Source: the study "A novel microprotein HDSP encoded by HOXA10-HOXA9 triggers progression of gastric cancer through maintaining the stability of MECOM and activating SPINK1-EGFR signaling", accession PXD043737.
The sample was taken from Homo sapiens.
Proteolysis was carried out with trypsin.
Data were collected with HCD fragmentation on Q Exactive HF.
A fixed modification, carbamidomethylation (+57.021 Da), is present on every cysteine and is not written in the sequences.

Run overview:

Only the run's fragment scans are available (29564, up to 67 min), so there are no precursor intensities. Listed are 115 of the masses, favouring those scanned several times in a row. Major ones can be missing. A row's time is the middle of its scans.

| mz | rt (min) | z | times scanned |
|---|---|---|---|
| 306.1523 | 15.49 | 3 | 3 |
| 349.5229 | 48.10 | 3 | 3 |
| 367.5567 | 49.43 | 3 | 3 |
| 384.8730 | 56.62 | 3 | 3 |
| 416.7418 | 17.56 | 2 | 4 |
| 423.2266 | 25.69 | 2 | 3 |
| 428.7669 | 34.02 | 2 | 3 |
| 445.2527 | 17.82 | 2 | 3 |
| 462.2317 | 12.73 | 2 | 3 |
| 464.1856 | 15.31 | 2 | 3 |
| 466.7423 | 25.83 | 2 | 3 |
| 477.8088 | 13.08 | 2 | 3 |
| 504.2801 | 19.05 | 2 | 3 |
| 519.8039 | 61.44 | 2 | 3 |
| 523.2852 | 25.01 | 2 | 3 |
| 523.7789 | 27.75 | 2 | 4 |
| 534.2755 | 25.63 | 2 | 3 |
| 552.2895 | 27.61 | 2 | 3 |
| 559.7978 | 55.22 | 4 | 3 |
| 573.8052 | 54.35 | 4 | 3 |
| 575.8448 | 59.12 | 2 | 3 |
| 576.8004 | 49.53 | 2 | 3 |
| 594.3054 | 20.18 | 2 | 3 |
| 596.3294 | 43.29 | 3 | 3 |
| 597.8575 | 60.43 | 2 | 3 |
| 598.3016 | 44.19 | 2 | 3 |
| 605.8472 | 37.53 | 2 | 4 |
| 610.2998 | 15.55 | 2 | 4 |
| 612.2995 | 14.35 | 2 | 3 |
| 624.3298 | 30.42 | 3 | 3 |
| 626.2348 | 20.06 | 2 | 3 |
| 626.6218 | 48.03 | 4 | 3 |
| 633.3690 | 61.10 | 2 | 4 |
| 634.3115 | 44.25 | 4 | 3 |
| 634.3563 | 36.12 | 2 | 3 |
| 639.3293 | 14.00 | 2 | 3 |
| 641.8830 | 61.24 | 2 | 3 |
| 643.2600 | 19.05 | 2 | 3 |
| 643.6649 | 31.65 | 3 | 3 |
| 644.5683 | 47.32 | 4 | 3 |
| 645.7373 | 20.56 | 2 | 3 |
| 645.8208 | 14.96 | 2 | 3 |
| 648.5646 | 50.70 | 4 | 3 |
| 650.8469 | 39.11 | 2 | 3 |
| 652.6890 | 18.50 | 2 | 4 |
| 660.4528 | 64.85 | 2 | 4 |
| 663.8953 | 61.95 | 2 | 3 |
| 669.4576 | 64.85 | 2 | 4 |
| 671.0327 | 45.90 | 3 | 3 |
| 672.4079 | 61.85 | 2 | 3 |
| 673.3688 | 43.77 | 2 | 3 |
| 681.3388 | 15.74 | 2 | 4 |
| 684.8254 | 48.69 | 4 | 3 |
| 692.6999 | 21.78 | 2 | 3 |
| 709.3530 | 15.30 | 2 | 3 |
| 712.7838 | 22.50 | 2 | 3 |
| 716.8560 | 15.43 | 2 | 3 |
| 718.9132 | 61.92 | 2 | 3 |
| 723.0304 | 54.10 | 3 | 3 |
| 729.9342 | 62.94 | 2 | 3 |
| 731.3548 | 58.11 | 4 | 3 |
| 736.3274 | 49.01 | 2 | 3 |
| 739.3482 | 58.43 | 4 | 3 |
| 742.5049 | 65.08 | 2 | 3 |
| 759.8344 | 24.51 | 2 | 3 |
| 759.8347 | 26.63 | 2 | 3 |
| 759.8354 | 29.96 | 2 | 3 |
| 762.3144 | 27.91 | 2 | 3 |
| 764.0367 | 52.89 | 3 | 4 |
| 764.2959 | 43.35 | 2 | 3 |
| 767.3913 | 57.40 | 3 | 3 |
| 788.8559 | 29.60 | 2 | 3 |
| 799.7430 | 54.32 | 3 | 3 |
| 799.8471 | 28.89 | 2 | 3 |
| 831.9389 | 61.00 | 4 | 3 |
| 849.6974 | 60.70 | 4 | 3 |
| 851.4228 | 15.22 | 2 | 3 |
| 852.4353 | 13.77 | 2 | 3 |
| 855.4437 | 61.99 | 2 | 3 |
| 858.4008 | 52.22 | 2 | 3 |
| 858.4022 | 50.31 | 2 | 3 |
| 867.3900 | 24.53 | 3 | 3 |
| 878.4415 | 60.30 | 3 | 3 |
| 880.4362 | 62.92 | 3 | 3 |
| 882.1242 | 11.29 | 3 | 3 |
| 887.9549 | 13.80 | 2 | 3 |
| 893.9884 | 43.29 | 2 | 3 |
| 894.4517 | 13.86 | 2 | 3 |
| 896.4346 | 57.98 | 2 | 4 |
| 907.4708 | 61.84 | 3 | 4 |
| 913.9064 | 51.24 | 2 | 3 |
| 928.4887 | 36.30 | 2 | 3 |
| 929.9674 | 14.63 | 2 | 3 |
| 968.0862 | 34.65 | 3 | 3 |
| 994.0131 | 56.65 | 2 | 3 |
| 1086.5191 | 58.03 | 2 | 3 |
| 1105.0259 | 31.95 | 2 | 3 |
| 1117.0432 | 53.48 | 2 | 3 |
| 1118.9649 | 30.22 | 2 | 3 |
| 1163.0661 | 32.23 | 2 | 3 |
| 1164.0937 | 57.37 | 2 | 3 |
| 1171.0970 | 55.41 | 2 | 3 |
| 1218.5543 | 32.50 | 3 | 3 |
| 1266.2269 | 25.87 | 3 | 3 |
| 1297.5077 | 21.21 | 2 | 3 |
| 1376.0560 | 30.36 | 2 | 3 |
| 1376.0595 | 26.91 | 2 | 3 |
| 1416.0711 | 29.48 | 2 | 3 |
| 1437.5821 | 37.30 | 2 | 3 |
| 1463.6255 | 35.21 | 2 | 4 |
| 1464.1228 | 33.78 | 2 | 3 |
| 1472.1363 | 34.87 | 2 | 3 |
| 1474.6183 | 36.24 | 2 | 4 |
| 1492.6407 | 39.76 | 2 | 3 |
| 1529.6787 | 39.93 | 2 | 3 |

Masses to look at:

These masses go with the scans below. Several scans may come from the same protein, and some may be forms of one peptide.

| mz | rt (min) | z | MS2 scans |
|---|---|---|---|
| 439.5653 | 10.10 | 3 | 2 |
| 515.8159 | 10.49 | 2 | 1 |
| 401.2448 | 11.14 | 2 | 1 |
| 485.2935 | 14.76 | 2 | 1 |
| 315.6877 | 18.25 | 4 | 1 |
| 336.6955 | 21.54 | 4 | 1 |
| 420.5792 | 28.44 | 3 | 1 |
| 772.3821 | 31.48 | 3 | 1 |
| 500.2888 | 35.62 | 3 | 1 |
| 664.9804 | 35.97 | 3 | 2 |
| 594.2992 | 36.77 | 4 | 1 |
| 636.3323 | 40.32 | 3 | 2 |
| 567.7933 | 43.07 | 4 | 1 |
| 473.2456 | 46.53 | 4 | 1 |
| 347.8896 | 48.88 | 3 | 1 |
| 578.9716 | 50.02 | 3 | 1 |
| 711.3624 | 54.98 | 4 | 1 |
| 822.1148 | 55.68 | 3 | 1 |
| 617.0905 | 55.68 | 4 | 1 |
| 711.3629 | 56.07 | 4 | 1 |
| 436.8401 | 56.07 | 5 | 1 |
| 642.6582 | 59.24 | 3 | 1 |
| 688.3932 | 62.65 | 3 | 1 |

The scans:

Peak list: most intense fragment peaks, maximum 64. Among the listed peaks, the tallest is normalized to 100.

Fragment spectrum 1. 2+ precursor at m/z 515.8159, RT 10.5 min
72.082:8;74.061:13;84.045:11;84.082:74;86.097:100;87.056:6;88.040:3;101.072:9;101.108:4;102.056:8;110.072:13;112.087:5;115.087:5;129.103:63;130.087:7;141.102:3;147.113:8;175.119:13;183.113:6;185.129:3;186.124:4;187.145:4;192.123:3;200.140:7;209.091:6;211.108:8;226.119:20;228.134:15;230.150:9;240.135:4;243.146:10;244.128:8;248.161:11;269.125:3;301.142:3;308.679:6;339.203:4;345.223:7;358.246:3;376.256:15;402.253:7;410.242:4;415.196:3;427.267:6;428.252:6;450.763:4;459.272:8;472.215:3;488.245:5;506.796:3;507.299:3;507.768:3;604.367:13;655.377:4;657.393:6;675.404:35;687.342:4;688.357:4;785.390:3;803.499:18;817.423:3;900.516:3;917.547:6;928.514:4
Peak annotations:
ion	m/z
y1 +K	147.113
y2 +T	248.161
y3 +K	376.256
y5 +LD	604.367
y6 +A	675.404
y7 +K	803.499
y7(2+)	402.253
y8 +N	917.547
y8(2+)	459.272
b2 +IN	228.134
b4 +KA	427.267
b6 +LD	655.377
y1-H2O	129.103
y1-NH3	130.087
y2-H2O	230.150
y3-H2O	358.246
y6-H2O	657.393
y8-NH3	900.516
y8-NH3(2+)	450.763
b2-NH3	211.108
b3-NH3	339.203
b4-NH3	410.242
a2	200.140
p-NH3(2+)	507.299
internal-AL	185.129
internal-NK	243.146
internal-DK	244.128
internal-KALD	428.252
T immonium	74.061
K-NH3 immonium	84.082
L/I immonium	86.097
N immonium	87.056
D immonium	88.040
K immonium	101.108
Best match: INKALDKTK [99%]

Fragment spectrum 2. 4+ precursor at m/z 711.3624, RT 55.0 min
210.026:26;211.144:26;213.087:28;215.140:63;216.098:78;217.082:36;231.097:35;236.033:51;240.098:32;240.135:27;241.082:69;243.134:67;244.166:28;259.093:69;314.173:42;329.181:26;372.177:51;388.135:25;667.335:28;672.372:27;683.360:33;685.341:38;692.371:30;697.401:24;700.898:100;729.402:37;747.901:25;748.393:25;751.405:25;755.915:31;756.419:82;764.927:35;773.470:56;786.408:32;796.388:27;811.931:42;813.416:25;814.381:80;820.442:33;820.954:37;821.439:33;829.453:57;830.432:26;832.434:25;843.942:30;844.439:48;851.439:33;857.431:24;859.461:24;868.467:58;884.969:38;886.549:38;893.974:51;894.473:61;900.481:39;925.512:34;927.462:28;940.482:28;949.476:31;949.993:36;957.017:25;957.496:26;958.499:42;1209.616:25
Peak annotations:
ion	m/z
y6	773.470
y7 +I	886.549
y12(2+)	700.898
y13(2+) +Q	764.927
y14(2+) +E	829.453
y15(2+) +E	893.974
y16(2+) +E	958.499
b3 +IAQ(+0.98)	314.173
b6 +LEE	685.341
b7 +E	814.381
b8 +L	927.462
y12-NH3(2+)	692.371
y13-H2O(2+)	755.915
y13-NH3(2+)	756.419
y14-H2O(2+)	820.442
y15-H2O(2+)	884.969
y16-H2O(2+)	949.476
y16-NH3(2+)	949.993
b6-H2O	667.335
b7-H2O	796.388
internal-Q(+0.98)LE	372.177
internal-EEE	388.135
y15(2+)+i	894.473
Best match: IAQ(+0.98)LEEELEEEQGNTELINDRLKK [85%]; something unlisted [15%]

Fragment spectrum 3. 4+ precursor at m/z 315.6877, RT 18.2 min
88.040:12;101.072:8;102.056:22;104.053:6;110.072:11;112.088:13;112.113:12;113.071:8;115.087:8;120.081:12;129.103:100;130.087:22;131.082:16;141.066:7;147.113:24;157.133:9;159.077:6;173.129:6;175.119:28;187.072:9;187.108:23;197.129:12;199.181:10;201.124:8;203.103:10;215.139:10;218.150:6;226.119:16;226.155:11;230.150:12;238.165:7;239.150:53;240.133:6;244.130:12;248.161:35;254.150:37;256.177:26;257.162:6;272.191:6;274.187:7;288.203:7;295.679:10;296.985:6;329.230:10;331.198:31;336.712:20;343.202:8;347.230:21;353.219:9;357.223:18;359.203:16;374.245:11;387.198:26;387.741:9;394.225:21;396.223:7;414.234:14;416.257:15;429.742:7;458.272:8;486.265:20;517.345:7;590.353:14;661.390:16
Peak annotations:
ion	m/z
y1 +K	147.113
y2 +T	248.161
y3 +V	347.230
y4(2+) +K	238.165
y5 +D	590.353
y5(2+)	295.679
y6 +A	661.390
y6(2+)	331.198
y7(2+) +L	387.741
b2 +VR	256.177
b3 +T	357.223
b4 +E	486.265
y1-H2O	129.103
y1-NH3	130.087
y2-H2O	230.150
b2-NH3	239.150
a3	329.230
a4	458.272
internal-RTE	387.198
internal-ADKV	414.234
D immonium	88.040
E immonium	102.056
R-NH3 immonium	112.088
Best match: VRTELADKVTK [99%]

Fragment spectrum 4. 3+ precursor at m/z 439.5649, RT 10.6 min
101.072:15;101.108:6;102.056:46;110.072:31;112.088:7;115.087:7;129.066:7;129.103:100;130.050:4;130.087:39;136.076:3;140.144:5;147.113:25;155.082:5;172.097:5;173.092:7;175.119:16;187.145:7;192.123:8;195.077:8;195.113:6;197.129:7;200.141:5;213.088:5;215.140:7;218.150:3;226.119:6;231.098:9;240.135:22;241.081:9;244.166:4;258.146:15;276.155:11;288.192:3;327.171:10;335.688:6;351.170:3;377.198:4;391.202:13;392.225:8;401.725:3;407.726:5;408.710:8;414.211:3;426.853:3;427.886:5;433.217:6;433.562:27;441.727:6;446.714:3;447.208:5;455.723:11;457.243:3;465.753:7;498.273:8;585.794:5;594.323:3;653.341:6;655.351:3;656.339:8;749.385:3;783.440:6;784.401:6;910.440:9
Peak annotations:
ion	m/z
y1 +K	147.113
y2 +E	276.155
y6(2+)	401.725
y7(2+) +Q	465.753
y9(2+) +EK	594.323
b9(2+)	585.794
y1-H2O	129.103
y1-NH3	130.087
y2-H2O	258.146
y7-NH3(2+)	457.243
b2-H2O	241.081
b5-H2O	653.341
b5-H2O(2+)	327.171
b6-H2O(2+)	391.202
b7-H2O	910.440
b7-H2O(2+)	455.723
a1	102.056
a2	231.098
p-H2O(3+)	433.562
internal-RQE	414.211
Q immonium	101.072
K immonium	101.108
R-NH3 immonium	112.088
Best match: EEKQRQELEK [99%]

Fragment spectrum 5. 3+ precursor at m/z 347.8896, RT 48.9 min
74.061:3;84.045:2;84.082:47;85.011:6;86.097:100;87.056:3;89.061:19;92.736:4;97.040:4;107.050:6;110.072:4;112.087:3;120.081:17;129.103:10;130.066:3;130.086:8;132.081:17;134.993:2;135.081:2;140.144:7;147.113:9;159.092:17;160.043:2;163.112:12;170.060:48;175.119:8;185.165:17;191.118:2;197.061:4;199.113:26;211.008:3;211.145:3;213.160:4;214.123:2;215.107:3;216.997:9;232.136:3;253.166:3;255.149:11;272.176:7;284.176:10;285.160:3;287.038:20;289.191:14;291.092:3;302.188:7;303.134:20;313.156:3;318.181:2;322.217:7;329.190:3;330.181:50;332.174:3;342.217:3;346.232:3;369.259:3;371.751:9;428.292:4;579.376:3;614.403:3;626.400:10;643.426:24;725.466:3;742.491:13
Peak annotations:
ion	m/z
y1 +K	147.113
y1(2+)	74.061
y5	643.426
y5(2+)	322.217
y6 +V	742.491
y6(2+)	371.751
y7(2+) +L	428.292
y1-H2O	129.103
y1-NH3	130.086
y5-NH3	626.400
y6-NH3	725.466
a2	272.176
p-NH3(3+)	342.217
internal-VLR	369.259
K-NH3 immonium	84.082
L/I immonium	86.097
N immonium	87.056
R-NH3 immonium	112.087
W immonium	159.092
Best match: WLVLRINK [95%]

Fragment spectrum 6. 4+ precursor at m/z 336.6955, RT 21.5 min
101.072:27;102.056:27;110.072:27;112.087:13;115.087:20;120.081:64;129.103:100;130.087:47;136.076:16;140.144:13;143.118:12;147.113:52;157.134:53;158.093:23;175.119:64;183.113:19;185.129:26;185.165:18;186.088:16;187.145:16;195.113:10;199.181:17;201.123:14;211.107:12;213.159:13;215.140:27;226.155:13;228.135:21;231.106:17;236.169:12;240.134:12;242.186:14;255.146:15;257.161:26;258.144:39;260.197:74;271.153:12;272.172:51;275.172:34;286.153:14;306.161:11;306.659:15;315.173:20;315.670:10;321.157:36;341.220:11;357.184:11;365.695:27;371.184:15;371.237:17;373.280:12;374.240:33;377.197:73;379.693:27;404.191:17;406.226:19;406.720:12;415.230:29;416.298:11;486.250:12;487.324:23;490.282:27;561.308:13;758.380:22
Peak annotations:
ion	m/z
y1 +K	147.113
y2 +L	260.197
y3 +I	373.280
y3(2+)	187.145
y4 +N	487.324
b5(2+)	315.173
b6 +E	758.380
b6(2+)	379.693
b8(2+) +VN	486.250
y1-H2O	129.103
y1-NH3	130.087
y2-H2O	242.186
b5-NH3(2+)	306.659
b6-NH3(2+)	371.184
internal-NIL	341.220
Q immonium	101.072
E immonium	102.056
R-NH3 immonium	112.087
Best match: SKREQEVNILK [99%]

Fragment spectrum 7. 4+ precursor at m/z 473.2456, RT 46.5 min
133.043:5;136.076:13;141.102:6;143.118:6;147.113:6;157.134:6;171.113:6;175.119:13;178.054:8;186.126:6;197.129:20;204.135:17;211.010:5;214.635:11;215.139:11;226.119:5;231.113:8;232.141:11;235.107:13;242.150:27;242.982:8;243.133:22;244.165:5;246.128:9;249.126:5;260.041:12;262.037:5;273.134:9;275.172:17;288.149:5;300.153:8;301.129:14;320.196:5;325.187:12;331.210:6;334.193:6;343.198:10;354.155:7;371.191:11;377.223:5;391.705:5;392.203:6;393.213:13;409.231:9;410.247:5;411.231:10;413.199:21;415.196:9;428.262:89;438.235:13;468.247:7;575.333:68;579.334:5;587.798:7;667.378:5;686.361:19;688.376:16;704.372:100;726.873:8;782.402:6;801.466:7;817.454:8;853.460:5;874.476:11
Peak annotations:
ion	m/z
y1 +K	147.113
y2 +G	204.135
y3 +A	275.172
y4 +Y	438.235
y5(2+) +H	288.149
y6 +I	688.376
y7 +I	801.466
b4	468.247
b6 +KA	667.378
b6(2+)	334.193
b7 +D	782.402
b7(2+)	391.705
b12(2+)	726.873
y2-H2O	186.126
b6-H2O(2+)	325.187
a2	197.129
C(cam) immonium	133.043
Y immonium	136.076
Best match: (-17.03)-QLKDKADFCIIHYAGK [99%]

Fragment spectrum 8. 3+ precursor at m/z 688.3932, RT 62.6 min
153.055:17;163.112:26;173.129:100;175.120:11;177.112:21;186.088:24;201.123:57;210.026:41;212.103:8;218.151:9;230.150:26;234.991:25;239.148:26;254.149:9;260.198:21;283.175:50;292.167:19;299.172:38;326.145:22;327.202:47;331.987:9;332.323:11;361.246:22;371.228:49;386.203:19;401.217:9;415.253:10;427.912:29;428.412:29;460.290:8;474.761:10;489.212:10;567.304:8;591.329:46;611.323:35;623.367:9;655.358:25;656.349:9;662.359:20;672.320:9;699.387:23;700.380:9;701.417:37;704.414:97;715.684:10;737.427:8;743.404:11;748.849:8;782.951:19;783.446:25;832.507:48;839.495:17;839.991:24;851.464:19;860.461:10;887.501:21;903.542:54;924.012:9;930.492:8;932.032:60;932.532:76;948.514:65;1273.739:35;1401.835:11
Peak annotations:
ion	m/z
y1 +R	175.120
y4 +ATL	460.290
y5 +M	591.329
y6 +L	704.414
y7 +K	832.507
y8 +A	903.542
y11 +EQL	1273.739
y12 +K	1401.835
y12(2+)	701.417
y13(2+) +Y	782.951
y14(2+) +L	839.495
y16(2+) +GQ	932.032
b2 +TV	201.123
b4 +GQ	386.203
b6 +LY	662.359
a2	173.129
a3	230.150
internal-GQL	299.172
y13(2+)+i	783.446
y14(2+)+i	839.991
y16(2+)+i	932.532
Best match: TVGQLYKEQLAKLMATLR [99%]

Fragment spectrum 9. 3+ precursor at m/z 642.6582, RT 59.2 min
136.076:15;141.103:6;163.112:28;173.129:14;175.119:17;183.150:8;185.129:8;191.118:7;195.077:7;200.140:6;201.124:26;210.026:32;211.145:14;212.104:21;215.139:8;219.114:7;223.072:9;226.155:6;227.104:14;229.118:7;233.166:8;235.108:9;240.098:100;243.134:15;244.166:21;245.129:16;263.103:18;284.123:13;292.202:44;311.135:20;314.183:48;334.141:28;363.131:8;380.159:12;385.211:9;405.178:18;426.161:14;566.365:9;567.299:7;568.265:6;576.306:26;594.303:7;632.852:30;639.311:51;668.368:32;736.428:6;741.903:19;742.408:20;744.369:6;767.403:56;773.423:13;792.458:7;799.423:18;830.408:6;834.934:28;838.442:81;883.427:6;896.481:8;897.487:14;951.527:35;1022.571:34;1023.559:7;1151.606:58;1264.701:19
Peak annotations:
ion	m/z
y1 +R	175.119
y5	639.311
y6 +K	767.403
y7 +A	838.442
y8 +L	951.527
y9 +A	1022.571
y10 +E	1151.606
y10(2+)	576.306
y11 +L	1264.701
y11(2+)	632.852
y12(2+) +A	668.368
y13(2+) +F	741.903
y14(2+) +D	799.423
y15(2+) +A	834.934
y10-H2O(2+)	567.299
b2-H2O	240.098
b3-H2O	311.135
b4-H2O	426.161
internal-AL	185.129
internal-FA-CO	191.118
internal-AK	200.140
internal-LE-CO	215.139
internal-FA	219.114
internal-DF-CO	235.108
internal-LE	243.134
internal-DF	263.103
internal-ADF	334.141
internal-ALEA	385.211
internal-ADFA	405.178
Y immonium	136.076
y13(2+)+i	742.408
Best match: EQADFALEALAKATYER [50%]; EQADFAIEALAKATYER [50%]

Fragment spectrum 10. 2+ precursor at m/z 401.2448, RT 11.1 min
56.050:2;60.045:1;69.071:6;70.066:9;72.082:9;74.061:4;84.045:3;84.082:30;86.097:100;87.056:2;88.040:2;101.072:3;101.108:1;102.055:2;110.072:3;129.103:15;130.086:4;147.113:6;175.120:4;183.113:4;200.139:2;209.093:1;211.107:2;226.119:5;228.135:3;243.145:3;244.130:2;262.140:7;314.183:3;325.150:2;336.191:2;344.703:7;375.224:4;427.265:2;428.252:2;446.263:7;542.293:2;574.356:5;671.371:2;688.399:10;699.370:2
Compared with scan 1, this peptide measures about 229.14 Da lighter. Recurring here: scan 1's b2, b4 and y1. Moved by the same mass, divided by the ion's charge: that scan's y5 to 375.224 (y3 here), y6 to 446.263 (y4 here), y7 to 574.356 (y5 here), y8 to 688.399 (y6 here), y8(2+) to 344.703 (y6(2+) here).
Peak annotations:
ion	m/z
y1 +K	147.113
y2 +D	262.140
y3 +L	375.224
y4 +A	446.263
y5 +K	574.356
y6 +N	688.399
y6(2+)	344.703
b2 +IN	228.135
b4 +KA	427.265
y1-H2O	129.103
y1-NH3	130.086
y2-H2O	244.130
y4-H2O	428.252
y6-NH3	671.371
y6-NH3(2+)	336.191
b2-NH3	211.107
a2	200.139
internal-NK	243.145
internal-NKA	314.183
K-NH3 immonium	84.082
L/I immonium	86.097
N immonium	87.056
D immonium	88.040
K immonium	101.108
Best match: INKALDK [99%]

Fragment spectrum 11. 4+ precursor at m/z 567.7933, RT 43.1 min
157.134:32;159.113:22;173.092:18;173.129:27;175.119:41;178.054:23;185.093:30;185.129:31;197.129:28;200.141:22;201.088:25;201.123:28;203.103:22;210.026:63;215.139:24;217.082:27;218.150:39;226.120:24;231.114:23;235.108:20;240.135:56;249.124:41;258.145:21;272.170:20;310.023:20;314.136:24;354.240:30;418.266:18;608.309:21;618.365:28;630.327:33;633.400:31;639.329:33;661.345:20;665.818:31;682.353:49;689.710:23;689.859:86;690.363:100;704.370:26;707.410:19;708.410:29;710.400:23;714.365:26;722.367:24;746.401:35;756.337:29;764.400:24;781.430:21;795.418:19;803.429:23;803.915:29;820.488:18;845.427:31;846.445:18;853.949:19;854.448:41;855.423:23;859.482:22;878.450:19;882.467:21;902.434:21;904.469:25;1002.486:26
Peak annotations:
ion	m/z
y2 +AK	218.150
y4 +SL	418.266
y6 +SK	633.400
y11(2+)	639.329
y12(2+) +T	689.859
y13(2+) +L	746.401
y14(2+) +N	803.429
y15(2+) +T	853.949
y16(2+) +T	904.469
b2 +IA	185.129
y2-H2O	200.141
y2-NH3	201.123
y11-H2O(2+)	630.327
y15-NH3(2+)	845.427
a2	157.134
y12(2+)+i	690.363
Best match: IAEFTTNLTEEEEKSKSLAK [99%]

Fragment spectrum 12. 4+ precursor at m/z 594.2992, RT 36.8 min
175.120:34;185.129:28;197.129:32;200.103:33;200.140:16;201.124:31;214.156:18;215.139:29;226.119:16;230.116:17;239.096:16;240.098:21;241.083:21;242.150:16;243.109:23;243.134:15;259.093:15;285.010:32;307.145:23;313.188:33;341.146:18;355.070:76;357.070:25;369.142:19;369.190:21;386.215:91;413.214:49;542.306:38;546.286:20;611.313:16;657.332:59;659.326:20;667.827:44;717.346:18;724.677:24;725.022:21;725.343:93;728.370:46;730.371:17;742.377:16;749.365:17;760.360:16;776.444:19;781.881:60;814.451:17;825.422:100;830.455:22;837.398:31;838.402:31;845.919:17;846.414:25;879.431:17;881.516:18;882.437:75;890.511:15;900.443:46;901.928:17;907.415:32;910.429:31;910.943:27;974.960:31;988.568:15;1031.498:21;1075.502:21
Peak annotations:
ion	m/z
y2 +CK	307.145
y9(2+)	546.286
y11(2+) +NE	667.827
y12(2+) +D	725.343
y13(2+) +L	781.881
y14(2+) +Q	845.919
y15(2+) +E	910.429
y16(2+) +E	974.960
y17(2+) +L	1031.498
b2 +IA	185.129
b3 +Q	313.188
y14-NH3(2+)	837.398
y15-NH3(2+)	901.928
internal-KERQ	542.306
y14(2+)+i	846.414
Best match: IAQLEEQLDNETKERQAACK [99%]

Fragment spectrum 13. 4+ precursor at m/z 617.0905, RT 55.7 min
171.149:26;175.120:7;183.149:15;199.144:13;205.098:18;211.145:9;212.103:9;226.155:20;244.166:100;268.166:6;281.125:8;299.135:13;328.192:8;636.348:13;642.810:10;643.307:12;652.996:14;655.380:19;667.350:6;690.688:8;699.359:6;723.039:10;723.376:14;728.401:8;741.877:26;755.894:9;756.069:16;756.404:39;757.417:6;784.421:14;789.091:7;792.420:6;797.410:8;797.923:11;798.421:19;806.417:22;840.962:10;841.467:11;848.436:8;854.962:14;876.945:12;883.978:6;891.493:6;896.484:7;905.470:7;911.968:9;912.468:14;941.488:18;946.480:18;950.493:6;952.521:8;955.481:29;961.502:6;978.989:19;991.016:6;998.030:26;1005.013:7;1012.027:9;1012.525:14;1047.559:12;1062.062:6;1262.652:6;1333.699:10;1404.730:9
Peak annotations:
ion	m/z
y2 +PK	244.166
y6	655.380
y6(2+)	328.192
y18(3+)	756.069
y19(3+) +V	789.091
b2 +VV	199.144
b11(2+)	741.877
b12(2+) +I	798.421
b13(2+) +L	854.962
b15(3+) +TP	636.348
y2-H2O	226.155
b14-H2O(2+)	896.484
a2	171.149
internal-PNS-H2O	281.125
internal-PNS	299.135
y18(3+)+i	756.404
Best match: VVFQEFRQRYEILTPNSIPK via the M+1 peak [90%]

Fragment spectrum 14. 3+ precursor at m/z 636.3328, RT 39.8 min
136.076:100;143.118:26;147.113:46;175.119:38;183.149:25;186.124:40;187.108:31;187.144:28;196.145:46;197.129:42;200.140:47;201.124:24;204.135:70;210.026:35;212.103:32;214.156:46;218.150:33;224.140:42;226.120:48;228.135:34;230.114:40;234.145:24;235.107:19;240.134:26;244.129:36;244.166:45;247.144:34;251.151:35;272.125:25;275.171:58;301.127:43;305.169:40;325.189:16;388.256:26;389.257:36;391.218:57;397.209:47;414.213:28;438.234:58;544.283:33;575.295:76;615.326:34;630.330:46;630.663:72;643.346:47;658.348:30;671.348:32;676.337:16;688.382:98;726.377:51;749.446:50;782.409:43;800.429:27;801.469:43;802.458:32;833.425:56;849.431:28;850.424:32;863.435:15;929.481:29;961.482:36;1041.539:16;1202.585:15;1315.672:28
Compared with scan 7, this peptide measures about 17.02 Da heavier. Recurring here: scan 7's y1, y2, y3, y4, y6 and y7.
Peak annotations:
ion	m/z
y1 +K	147.113
y2 +G	204.135
y3 +A	275.171
y4 +Y	438.234
y5 +H	575.295
y6 +I	688.382
y7 +I	801.469
y8 +C	961.482
y14(2+)	833.425
y2-H2O	186.124
y2-NH3	187.108
y6-NH3	671.348
b2-H2O	224.140
b7-NH3	782.409
b7-H2O(2+)	391.218
b8-NH3	929.481
b10-NH3	1202.585
b11-NH3	1315.672
b11-NH3(2+)	658.348
b12-H2O(2+)	726.377
a2	214.156
p-H2O(3+)	630.330
p-NH3(3+)	630.663
internal-KA	200.140
internal-YA	235.107
internal-KD	244.129
internal-IH	251.151
internal-IHY	414.213
Y immonium	136.076
Best match: QLKDKADFCIIHYAGK [99%]

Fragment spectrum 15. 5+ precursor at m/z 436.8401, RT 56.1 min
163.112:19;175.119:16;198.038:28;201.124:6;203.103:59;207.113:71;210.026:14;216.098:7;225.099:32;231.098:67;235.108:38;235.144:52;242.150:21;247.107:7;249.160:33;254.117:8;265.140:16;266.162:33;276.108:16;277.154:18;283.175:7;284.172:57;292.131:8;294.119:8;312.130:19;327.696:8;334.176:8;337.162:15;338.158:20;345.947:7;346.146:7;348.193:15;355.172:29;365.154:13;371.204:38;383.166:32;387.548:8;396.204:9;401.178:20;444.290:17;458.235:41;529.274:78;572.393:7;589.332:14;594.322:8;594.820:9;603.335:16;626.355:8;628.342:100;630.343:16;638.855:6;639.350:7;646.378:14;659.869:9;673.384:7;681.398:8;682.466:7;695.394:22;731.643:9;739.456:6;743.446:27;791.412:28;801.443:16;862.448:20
Peak annotations:
ion	m/z
y2 +HK	284.172
y3 +S	371.204
y4 +S	458.235
y5 +A	529.274
y5(2+)	265.140
y6 +V	628.342
y7 +Y	791.412
y7(2+)	396.204
y8 +A	862.448
b2 +TE	231.098
b7	801.443
b10(2+) +IQY	603.335
b11(2+) +L	659.869
b12(2+) +A	695.394
y2-H2O	266.162
b10-H2O(2+)	594.322
b10-NH3(2+)	594.820
a2	203.103
internal-AY-CO	207.113
internal-NT	216.098
internal-SH	225.099
internal-AY	235.108
internal-IQ	242.150
internal-YL-CO	249.160
internal-YL	277.154
internal-QY	292.131
internal-SSH-H2O	294.119
internal-SSH	312.130
internal-AYV	334.176
internal-YLA	348.193
internal-ASSH	383.166
Best match: TENTKKVIQYLAYVASSHK [99%]

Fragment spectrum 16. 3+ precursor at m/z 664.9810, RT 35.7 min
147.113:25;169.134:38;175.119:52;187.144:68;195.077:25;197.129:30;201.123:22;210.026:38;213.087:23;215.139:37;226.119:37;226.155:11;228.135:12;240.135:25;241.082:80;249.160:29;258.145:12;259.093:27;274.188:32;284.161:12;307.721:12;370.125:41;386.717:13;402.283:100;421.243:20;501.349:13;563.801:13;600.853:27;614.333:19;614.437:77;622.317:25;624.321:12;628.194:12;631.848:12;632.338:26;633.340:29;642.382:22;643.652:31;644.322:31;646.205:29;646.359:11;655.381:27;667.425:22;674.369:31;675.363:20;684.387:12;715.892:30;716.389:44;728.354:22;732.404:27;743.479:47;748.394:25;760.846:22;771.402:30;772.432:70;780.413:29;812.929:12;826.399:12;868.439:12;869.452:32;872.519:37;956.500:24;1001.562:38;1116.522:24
Peak annotations:
ion	m/z
y1 +R	175.119
y2 +V	274.188
y3 +K	402.283
y4 +V	501.349
y5 +L	614.437
y5(2+)	307.721
y6 +E	743.479
y7 +E	872.519
y8 +E	1001.562
y10(2+) +AK	600.853
y11(2+) +M(+15.99)	674.369
b2 +(-17.03)-QE	241.082
b3 +E	370.125
b5 +EM(+15.99)	646.205
b5-H2O	628.194
a2	213.087
p-CH4SO(3+)	643.652
Best match: (-17.03)-QEEEM(+15.99)M(+15.99)AKEEELVKVR [99%]

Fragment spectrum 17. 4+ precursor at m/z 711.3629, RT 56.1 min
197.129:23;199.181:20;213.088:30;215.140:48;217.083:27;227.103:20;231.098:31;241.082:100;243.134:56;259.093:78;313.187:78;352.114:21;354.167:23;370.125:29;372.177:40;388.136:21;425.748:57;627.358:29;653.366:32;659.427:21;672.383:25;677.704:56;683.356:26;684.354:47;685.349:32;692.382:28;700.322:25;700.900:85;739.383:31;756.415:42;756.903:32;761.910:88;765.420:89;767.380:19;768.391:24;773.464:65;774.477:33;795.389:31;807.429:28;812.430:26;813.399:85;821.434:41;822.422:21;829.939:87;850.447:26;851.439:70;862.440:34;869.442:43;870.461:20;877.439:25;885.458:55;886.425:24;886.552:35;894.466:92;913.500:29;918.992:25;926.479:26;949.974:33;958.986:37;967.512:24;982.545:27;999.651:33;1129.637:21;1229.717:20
Same precursor as scan 2. A modification may sit on another residue here, which would move the fragments between the two sites. The peaks in common include that scan's y6, y7 and y12(2+).
Peak annotations:
ion	m/z
y5	659.427
y6 +N	773.464
y7 +I	886.552
y8 +L	999.651
y10 +TE	1229.717
y11(2+) +N	672.383
y12(2+) +G	700.900
y13(2+) +Q(+0.98)	765.420
y14(2+) +E	829.939
y15(2+) +E	894.466
y16(2+) +E	958.986
b3 +IAQ	313.187
b6 +LEE	684.354
b7 +E	813.399
b8 +L	926.479
y12-NH3(2+)	692.382
y13-H2O(2+)	756.415
y13-NH3(2+)	756.903
y14-NH3(2+)	821.434
y15-H2O(2+)	885.458
y16-H2O(2+)	949.974
b7-H2O	795.389
internal-TE-H2O	213.088
internal-LE-CO	215.140
internal-TE	231.098
internal-EE-H2O	241.082
internal-LE	243.134
internal-EE	259.093
internal-LEE-H2O	354.167
internal-EEE-H2O	370.125
internal-LEE	372.177
internal-EEE	388.136
Best match: IAQLEEELEEEQ(+0.98)GNTELINDRLKK [98%]

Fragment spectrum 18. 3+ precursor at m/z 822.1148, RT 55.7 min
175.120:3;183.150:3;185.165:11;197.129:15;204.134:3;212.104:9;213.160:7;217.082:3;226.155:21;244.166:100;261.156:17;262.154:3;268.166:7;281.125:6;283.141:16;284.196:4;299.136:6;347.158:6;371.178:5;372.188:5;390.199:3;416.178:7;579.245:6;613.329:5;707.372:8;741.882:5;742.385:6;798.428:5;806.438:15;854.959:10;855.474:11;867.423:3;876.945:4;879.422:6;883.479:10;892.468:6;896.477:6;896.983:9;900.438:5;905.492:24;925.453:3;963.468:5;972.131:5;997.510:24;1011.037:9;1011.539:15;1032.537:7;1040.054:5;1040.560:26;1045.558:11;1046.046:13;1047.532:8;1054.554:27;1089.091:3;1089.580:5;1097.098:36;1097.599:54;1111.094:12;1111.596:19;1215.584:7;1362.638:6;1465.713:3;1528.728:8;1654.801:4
Peak annotations:
ion	m/z
y2 +PK	244.166
b11(2+)	741.882
b12(2+) +I	798.428
b13(2+) +L	854.959
b14(2+) +T	905.492
b16(2+) +PN	1011.037
b17(2+) +S	1054.554
b18(2+) +I	1111.094
y2-H2O	226.155
b11-NH3	1465.713
b14-H2O(2+)	896.477
b14-NH3(2+)	896.983
b17-H2O(2+)	1045.558
b17-NH3(2+)	1046.046
internal-PNS-H2O	281.125
internal-PNS	299.136
b11(2+)+i	742.385
b16(2+)+i	1011.539
b18(2+)+i	1111.596
Best match: VVFQEFRQRYEILTPNSIPK [90%]

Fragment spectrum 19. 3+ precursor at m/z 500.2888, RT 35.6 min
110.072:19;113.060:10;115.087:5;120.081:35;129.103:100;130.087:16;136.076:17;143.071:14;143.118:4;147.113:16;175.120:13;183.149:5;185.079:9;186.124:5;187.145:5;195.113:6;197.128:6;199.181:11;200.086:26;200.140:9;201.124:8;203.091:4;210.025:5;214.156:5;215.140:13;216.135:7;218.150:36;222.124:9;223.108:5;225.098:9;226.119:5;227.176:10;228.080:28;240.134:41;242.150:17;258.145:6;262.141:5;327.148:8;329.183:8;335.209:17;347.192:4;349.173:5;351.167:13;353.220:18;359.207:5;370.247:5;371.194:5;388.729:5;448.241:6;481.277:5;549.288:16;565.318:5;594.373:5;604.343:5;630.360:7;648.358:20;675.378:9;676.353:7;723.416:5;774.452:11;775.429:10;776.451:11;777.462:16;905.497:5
Peak annotations:
ion	m/z
y1 +K	147.113
y2 +A	218.150
y3 +E	347.192
y4 +T	448.241
y5 +T	549.288
y6 +V	648.358
y7 +K	776.451
y7(2+)	388.729
y8 +E	905.497
y11(2+) +LQL	630.360
b2 +(-17.03)-QK	240.134
b3 +L	353.220
b4 +Q	481.277
y1-H2O	129.103
y1-NH3	130.087
y2-H2O	200.140
y2-NH3	201.124
y3-H2O	329.183
b2-H2O	222.124
b2-NH3	223.108
b3-H2O	335.209
internal-KLQ	370.247
internal-QLE	371.194
Best match: (-17.03)-QKLQLEKVTTEAK [99%]

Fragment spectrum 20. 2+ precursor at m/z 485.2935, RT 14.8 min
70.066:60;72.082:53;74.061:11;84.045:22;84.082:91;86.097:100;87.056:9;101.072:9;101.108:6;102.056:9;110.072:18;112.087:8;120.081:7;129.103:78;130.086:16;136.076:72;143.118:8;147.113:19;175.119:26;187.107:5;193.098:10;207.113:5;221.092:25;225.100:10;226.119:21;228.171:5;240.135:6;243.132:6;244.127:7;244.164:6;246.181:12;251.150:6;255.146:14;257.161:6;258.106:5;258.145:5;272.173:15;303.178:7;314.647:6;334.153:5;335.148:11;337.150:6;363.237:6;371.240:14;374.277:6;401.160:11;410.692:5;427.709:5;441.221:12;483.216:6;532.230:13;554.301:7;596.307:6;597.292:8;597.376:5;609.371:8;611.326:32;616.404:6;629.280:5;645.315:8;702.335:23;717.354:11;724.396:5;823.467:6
Peak annotations:
ion	m/z
y1 +K	147.113
y2 +V	246.181
y3 +K	374.277
y5 +EL	616.404
b4	483.216
b5 +L	596.307
b6 +K	724.396
b7 +V	823.467
y1-H2O	129.103
y1-NH3	130.086
y2-H2O	228.171
b3-NH3	337.150
a1	84.045
V immonium	72.082
K-NH3 immonium	84.082
L/I immonium	86.097
N immonium	87.056
Q immonium	101.072
K immonium	101.108
E immonium	102.056
Best match: (-17.03)-QNKELKVK [99%]

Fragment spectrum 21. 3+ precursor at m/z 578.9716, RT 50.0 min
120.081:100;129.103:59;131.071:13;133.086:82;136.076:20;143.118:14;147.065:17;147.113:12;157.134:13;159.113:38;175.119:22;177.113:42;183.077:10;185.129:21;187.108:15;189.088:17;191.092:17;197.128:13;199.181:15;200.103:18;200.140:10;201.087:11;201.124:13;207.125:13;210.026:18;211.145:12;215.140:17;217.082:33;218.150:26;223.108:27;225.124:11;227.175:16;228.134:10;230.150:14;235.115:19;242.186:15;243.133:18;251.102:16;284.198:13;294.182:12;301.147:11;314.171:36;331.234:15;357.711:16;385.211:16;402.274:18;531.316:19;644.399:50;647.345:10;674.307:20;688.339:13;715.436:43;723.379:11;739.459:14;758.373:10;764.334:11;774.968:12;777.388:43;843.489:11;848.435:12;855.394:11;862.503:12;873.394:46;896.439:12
Peak annotations:
ion	m/z
y1 +K	147.113
y2 +A	218.150
y3 +L	331.234
y4 +A	402.274
y5 +E	531.316
y6 +I	644.399
y7 +A	715.436
y8 +F	862.503
b2 +AQ	200.103
b7	758.373
b8 +D	873.394
y1-H2O	129.103
y2-H2O	200.140
y2-NH3	201.124
b2-NH3	183.077
b8-H2O	855.394
internal-AIE	314.171
internal-AIEA	385.211
F immonium	120.081
Best match: AQTKEQ(+0.98)ADFAIEALAK [95%]; AQTKEQ(+0.98)ADFALEALAK [5%]

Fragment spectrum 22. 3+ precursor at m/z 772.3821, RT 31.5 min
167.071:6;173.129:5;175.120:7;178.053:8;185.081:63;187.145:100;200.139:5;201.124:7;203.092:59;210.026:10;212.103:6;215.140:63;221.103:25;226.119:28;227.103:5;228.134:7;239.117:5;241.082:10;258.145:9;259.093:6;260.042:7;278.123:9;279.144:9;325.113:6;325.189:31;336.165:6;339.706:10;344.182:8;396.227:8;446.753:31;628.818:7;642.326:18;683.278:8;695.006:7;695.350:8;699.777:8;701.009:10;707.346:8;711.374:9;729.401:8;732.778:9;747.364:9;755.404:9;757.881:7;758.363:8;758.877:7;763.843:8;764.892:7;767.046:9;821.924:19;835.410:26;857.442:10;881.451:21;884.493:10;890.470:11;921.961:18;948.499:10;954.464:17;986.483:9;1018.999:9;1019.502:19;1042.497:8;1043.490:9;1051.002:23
Peak annotations:
ion	m/z
y5	707.346
y6 +Q	835.410
y7 +I	948.499
y12(2+)	757.881
y13(2+) +K	821.924
y14(2+) +A	857.442
y15(2+) +E	921.961
y16(2+) +E	986.483
y17(2+) +E	1051.002
y17(3+)	701.009
b2 +TL	215.140
b3 +E	344.182
y2-NH3	258.145
y7-CH4SO	884.493
y17-CH4SO(2+)	1018.999
y17-NH3(2+)	1042.497
a2	187.145
y17-CH4SO(2+)+i	1019.502
Best match: TLEEEAKTHEAQIQEM(+15.99)RQK [99%]

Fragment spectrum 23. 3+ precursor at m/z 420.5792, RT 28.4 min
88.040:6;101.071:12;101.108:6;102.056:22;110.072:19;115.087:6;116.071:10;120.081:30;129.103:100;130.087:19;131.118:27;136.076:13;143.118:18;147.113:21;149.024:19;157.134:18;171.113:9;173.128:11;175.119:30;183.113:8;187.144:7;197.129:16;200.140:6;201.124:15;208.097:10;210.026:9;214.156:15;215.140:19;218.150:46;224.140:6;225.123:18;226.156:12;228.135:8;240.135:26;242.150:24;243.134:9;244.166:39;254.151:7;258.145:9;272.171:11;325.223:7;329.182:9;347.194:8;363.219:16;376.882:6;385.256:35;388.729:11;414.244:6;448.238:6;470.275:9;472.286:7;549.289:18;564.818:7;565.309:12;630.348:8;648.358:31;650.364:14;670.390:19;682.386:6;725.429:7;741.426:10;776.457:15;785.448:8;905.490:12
Against scan 19, this peptide measures about 239.13 Da lighter. Recurring here: that scan's y2, y3, y4, y5, y6, y7, y7(2+) and y8. Moved by the same mass: that scan's b4 to 242.150 (b2 here).
Peak annotations:
ion	m/z
y1 +K	147.113
y2 +A	218.150
y3 +E	347.194
y4 +T	448.238
y5 +T	549.289
y6 +V	648.358
y7 +K	776.457
y7(2+)	388.729
y8 +E	905.490
b2 +LQ	242.150
y1-H2O	129.103
y1-NH3	130.087
y2-H2O	200.140
y2-NH3	201.124
y3-H2O	329.182
y6-H2O	630.348
y10-H2O(2+)	564.818
y10-NH3(2+)	565.309
b2-H2O	224.140
b2-NH3	225.123
a2	214.156
Q immonium	101.071
K immonium	101.108
E immonium	102.056
Best match: LQLEKVTTEAK [99%]

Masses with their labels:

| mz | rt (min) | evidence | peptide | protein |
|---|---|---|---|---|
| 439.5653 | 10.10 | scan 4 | EEKQRQELEK | MYH9 |
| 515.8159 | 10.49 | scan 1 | INKALDKTK | MYH9 |
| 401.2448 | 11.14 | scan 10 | INKALDK | MYH9 |
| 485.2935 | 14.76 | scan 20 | (-17.03)-QNKELKVK | MYH9 |
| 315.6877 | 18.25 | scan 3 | VRTELADKVTK | MYH9 |
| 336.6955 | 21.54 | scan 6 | SKREQEVNILK | MYH9 |
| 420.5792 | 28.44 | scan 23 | LQLEKVTTEAK | MYH9 (or a close relative) |
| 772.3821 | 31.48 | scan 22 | TLEEEAKTHEAQIQEM(+15.99)RQK | MYH9 |
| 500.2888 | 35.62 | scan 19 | (-17.03)-QKLQLEKVTTEAK | MYH9 (or a close relative) |
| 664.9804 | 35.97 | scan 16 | (-17.03)-QEEEM(+15.99)M(+15.99)AKEEELVKVR | MYH9 |
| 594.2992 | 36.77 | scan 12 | IAQLEEQLDNETKERQAACK | MYH9 |
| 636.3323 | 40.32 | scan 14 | QLKDKADFCIIHYAGK | MYH9 (or a close relative) |
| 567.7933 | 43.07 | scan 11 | IAEFTTNLTEEEEKSKSLAK | MYH9 |
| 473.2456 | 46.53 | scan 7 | (-17.03)-QLKDKADFCIIHYAGK | MYH9 (or a close relative) |
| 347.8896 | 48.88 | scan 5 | WLVLRINK | MYH9 |
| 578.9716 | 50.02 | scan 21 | AQTKEQ(+0.98)ADFAIEALAK | MYH9 (or a close relative) |
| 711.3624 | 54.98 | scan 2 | IAQ(+0.98)LEEELEEEQGNTELINDRLKK | MYH9 |
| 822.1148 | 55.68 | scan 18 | VVFQEFRQRYEILTPNSIPK | MYH9 |
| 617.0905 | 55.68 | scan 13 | VVFQEFRQRYEILTPNSIPK via the M+1 peak | MYH9 |
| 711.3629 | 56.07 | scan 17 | IAQLEEELEEEQ(+0.98)GNTELINDRLKK | MYH9 |
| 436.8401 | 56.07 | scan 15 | TENTKKVIQYLAYVASSHK | MYH9 |
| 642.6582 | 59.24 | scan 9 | EQADFALEALAKATYER (I or L uncertain) | MYH9 (or a close relative) |
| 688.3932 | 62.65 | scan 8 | TVGQLYKEQLAKLMATLR | MYH9 |

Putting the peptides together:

- Scans 1, 2, 3, 4, 5, 6, 7, 8, 9, 10, 11, 12, 13, 14, 15, 16, 17, 18, 19, 20, 21, 22 and 23: 20 peptides of Myosin-9 (MYH9, P35579). These scans cover residues 181-199, 404-424, 428-441, 561-576, 645-662, 712-731, 843-858, 960-972, 1001-1020, 1039-1048, 1163-1173, 1175-1193, 1267-1277, 1731-1754, 1786-1793 and 1816-1835 of its 1960 residues. 5 of the peptides could also come from a close relative.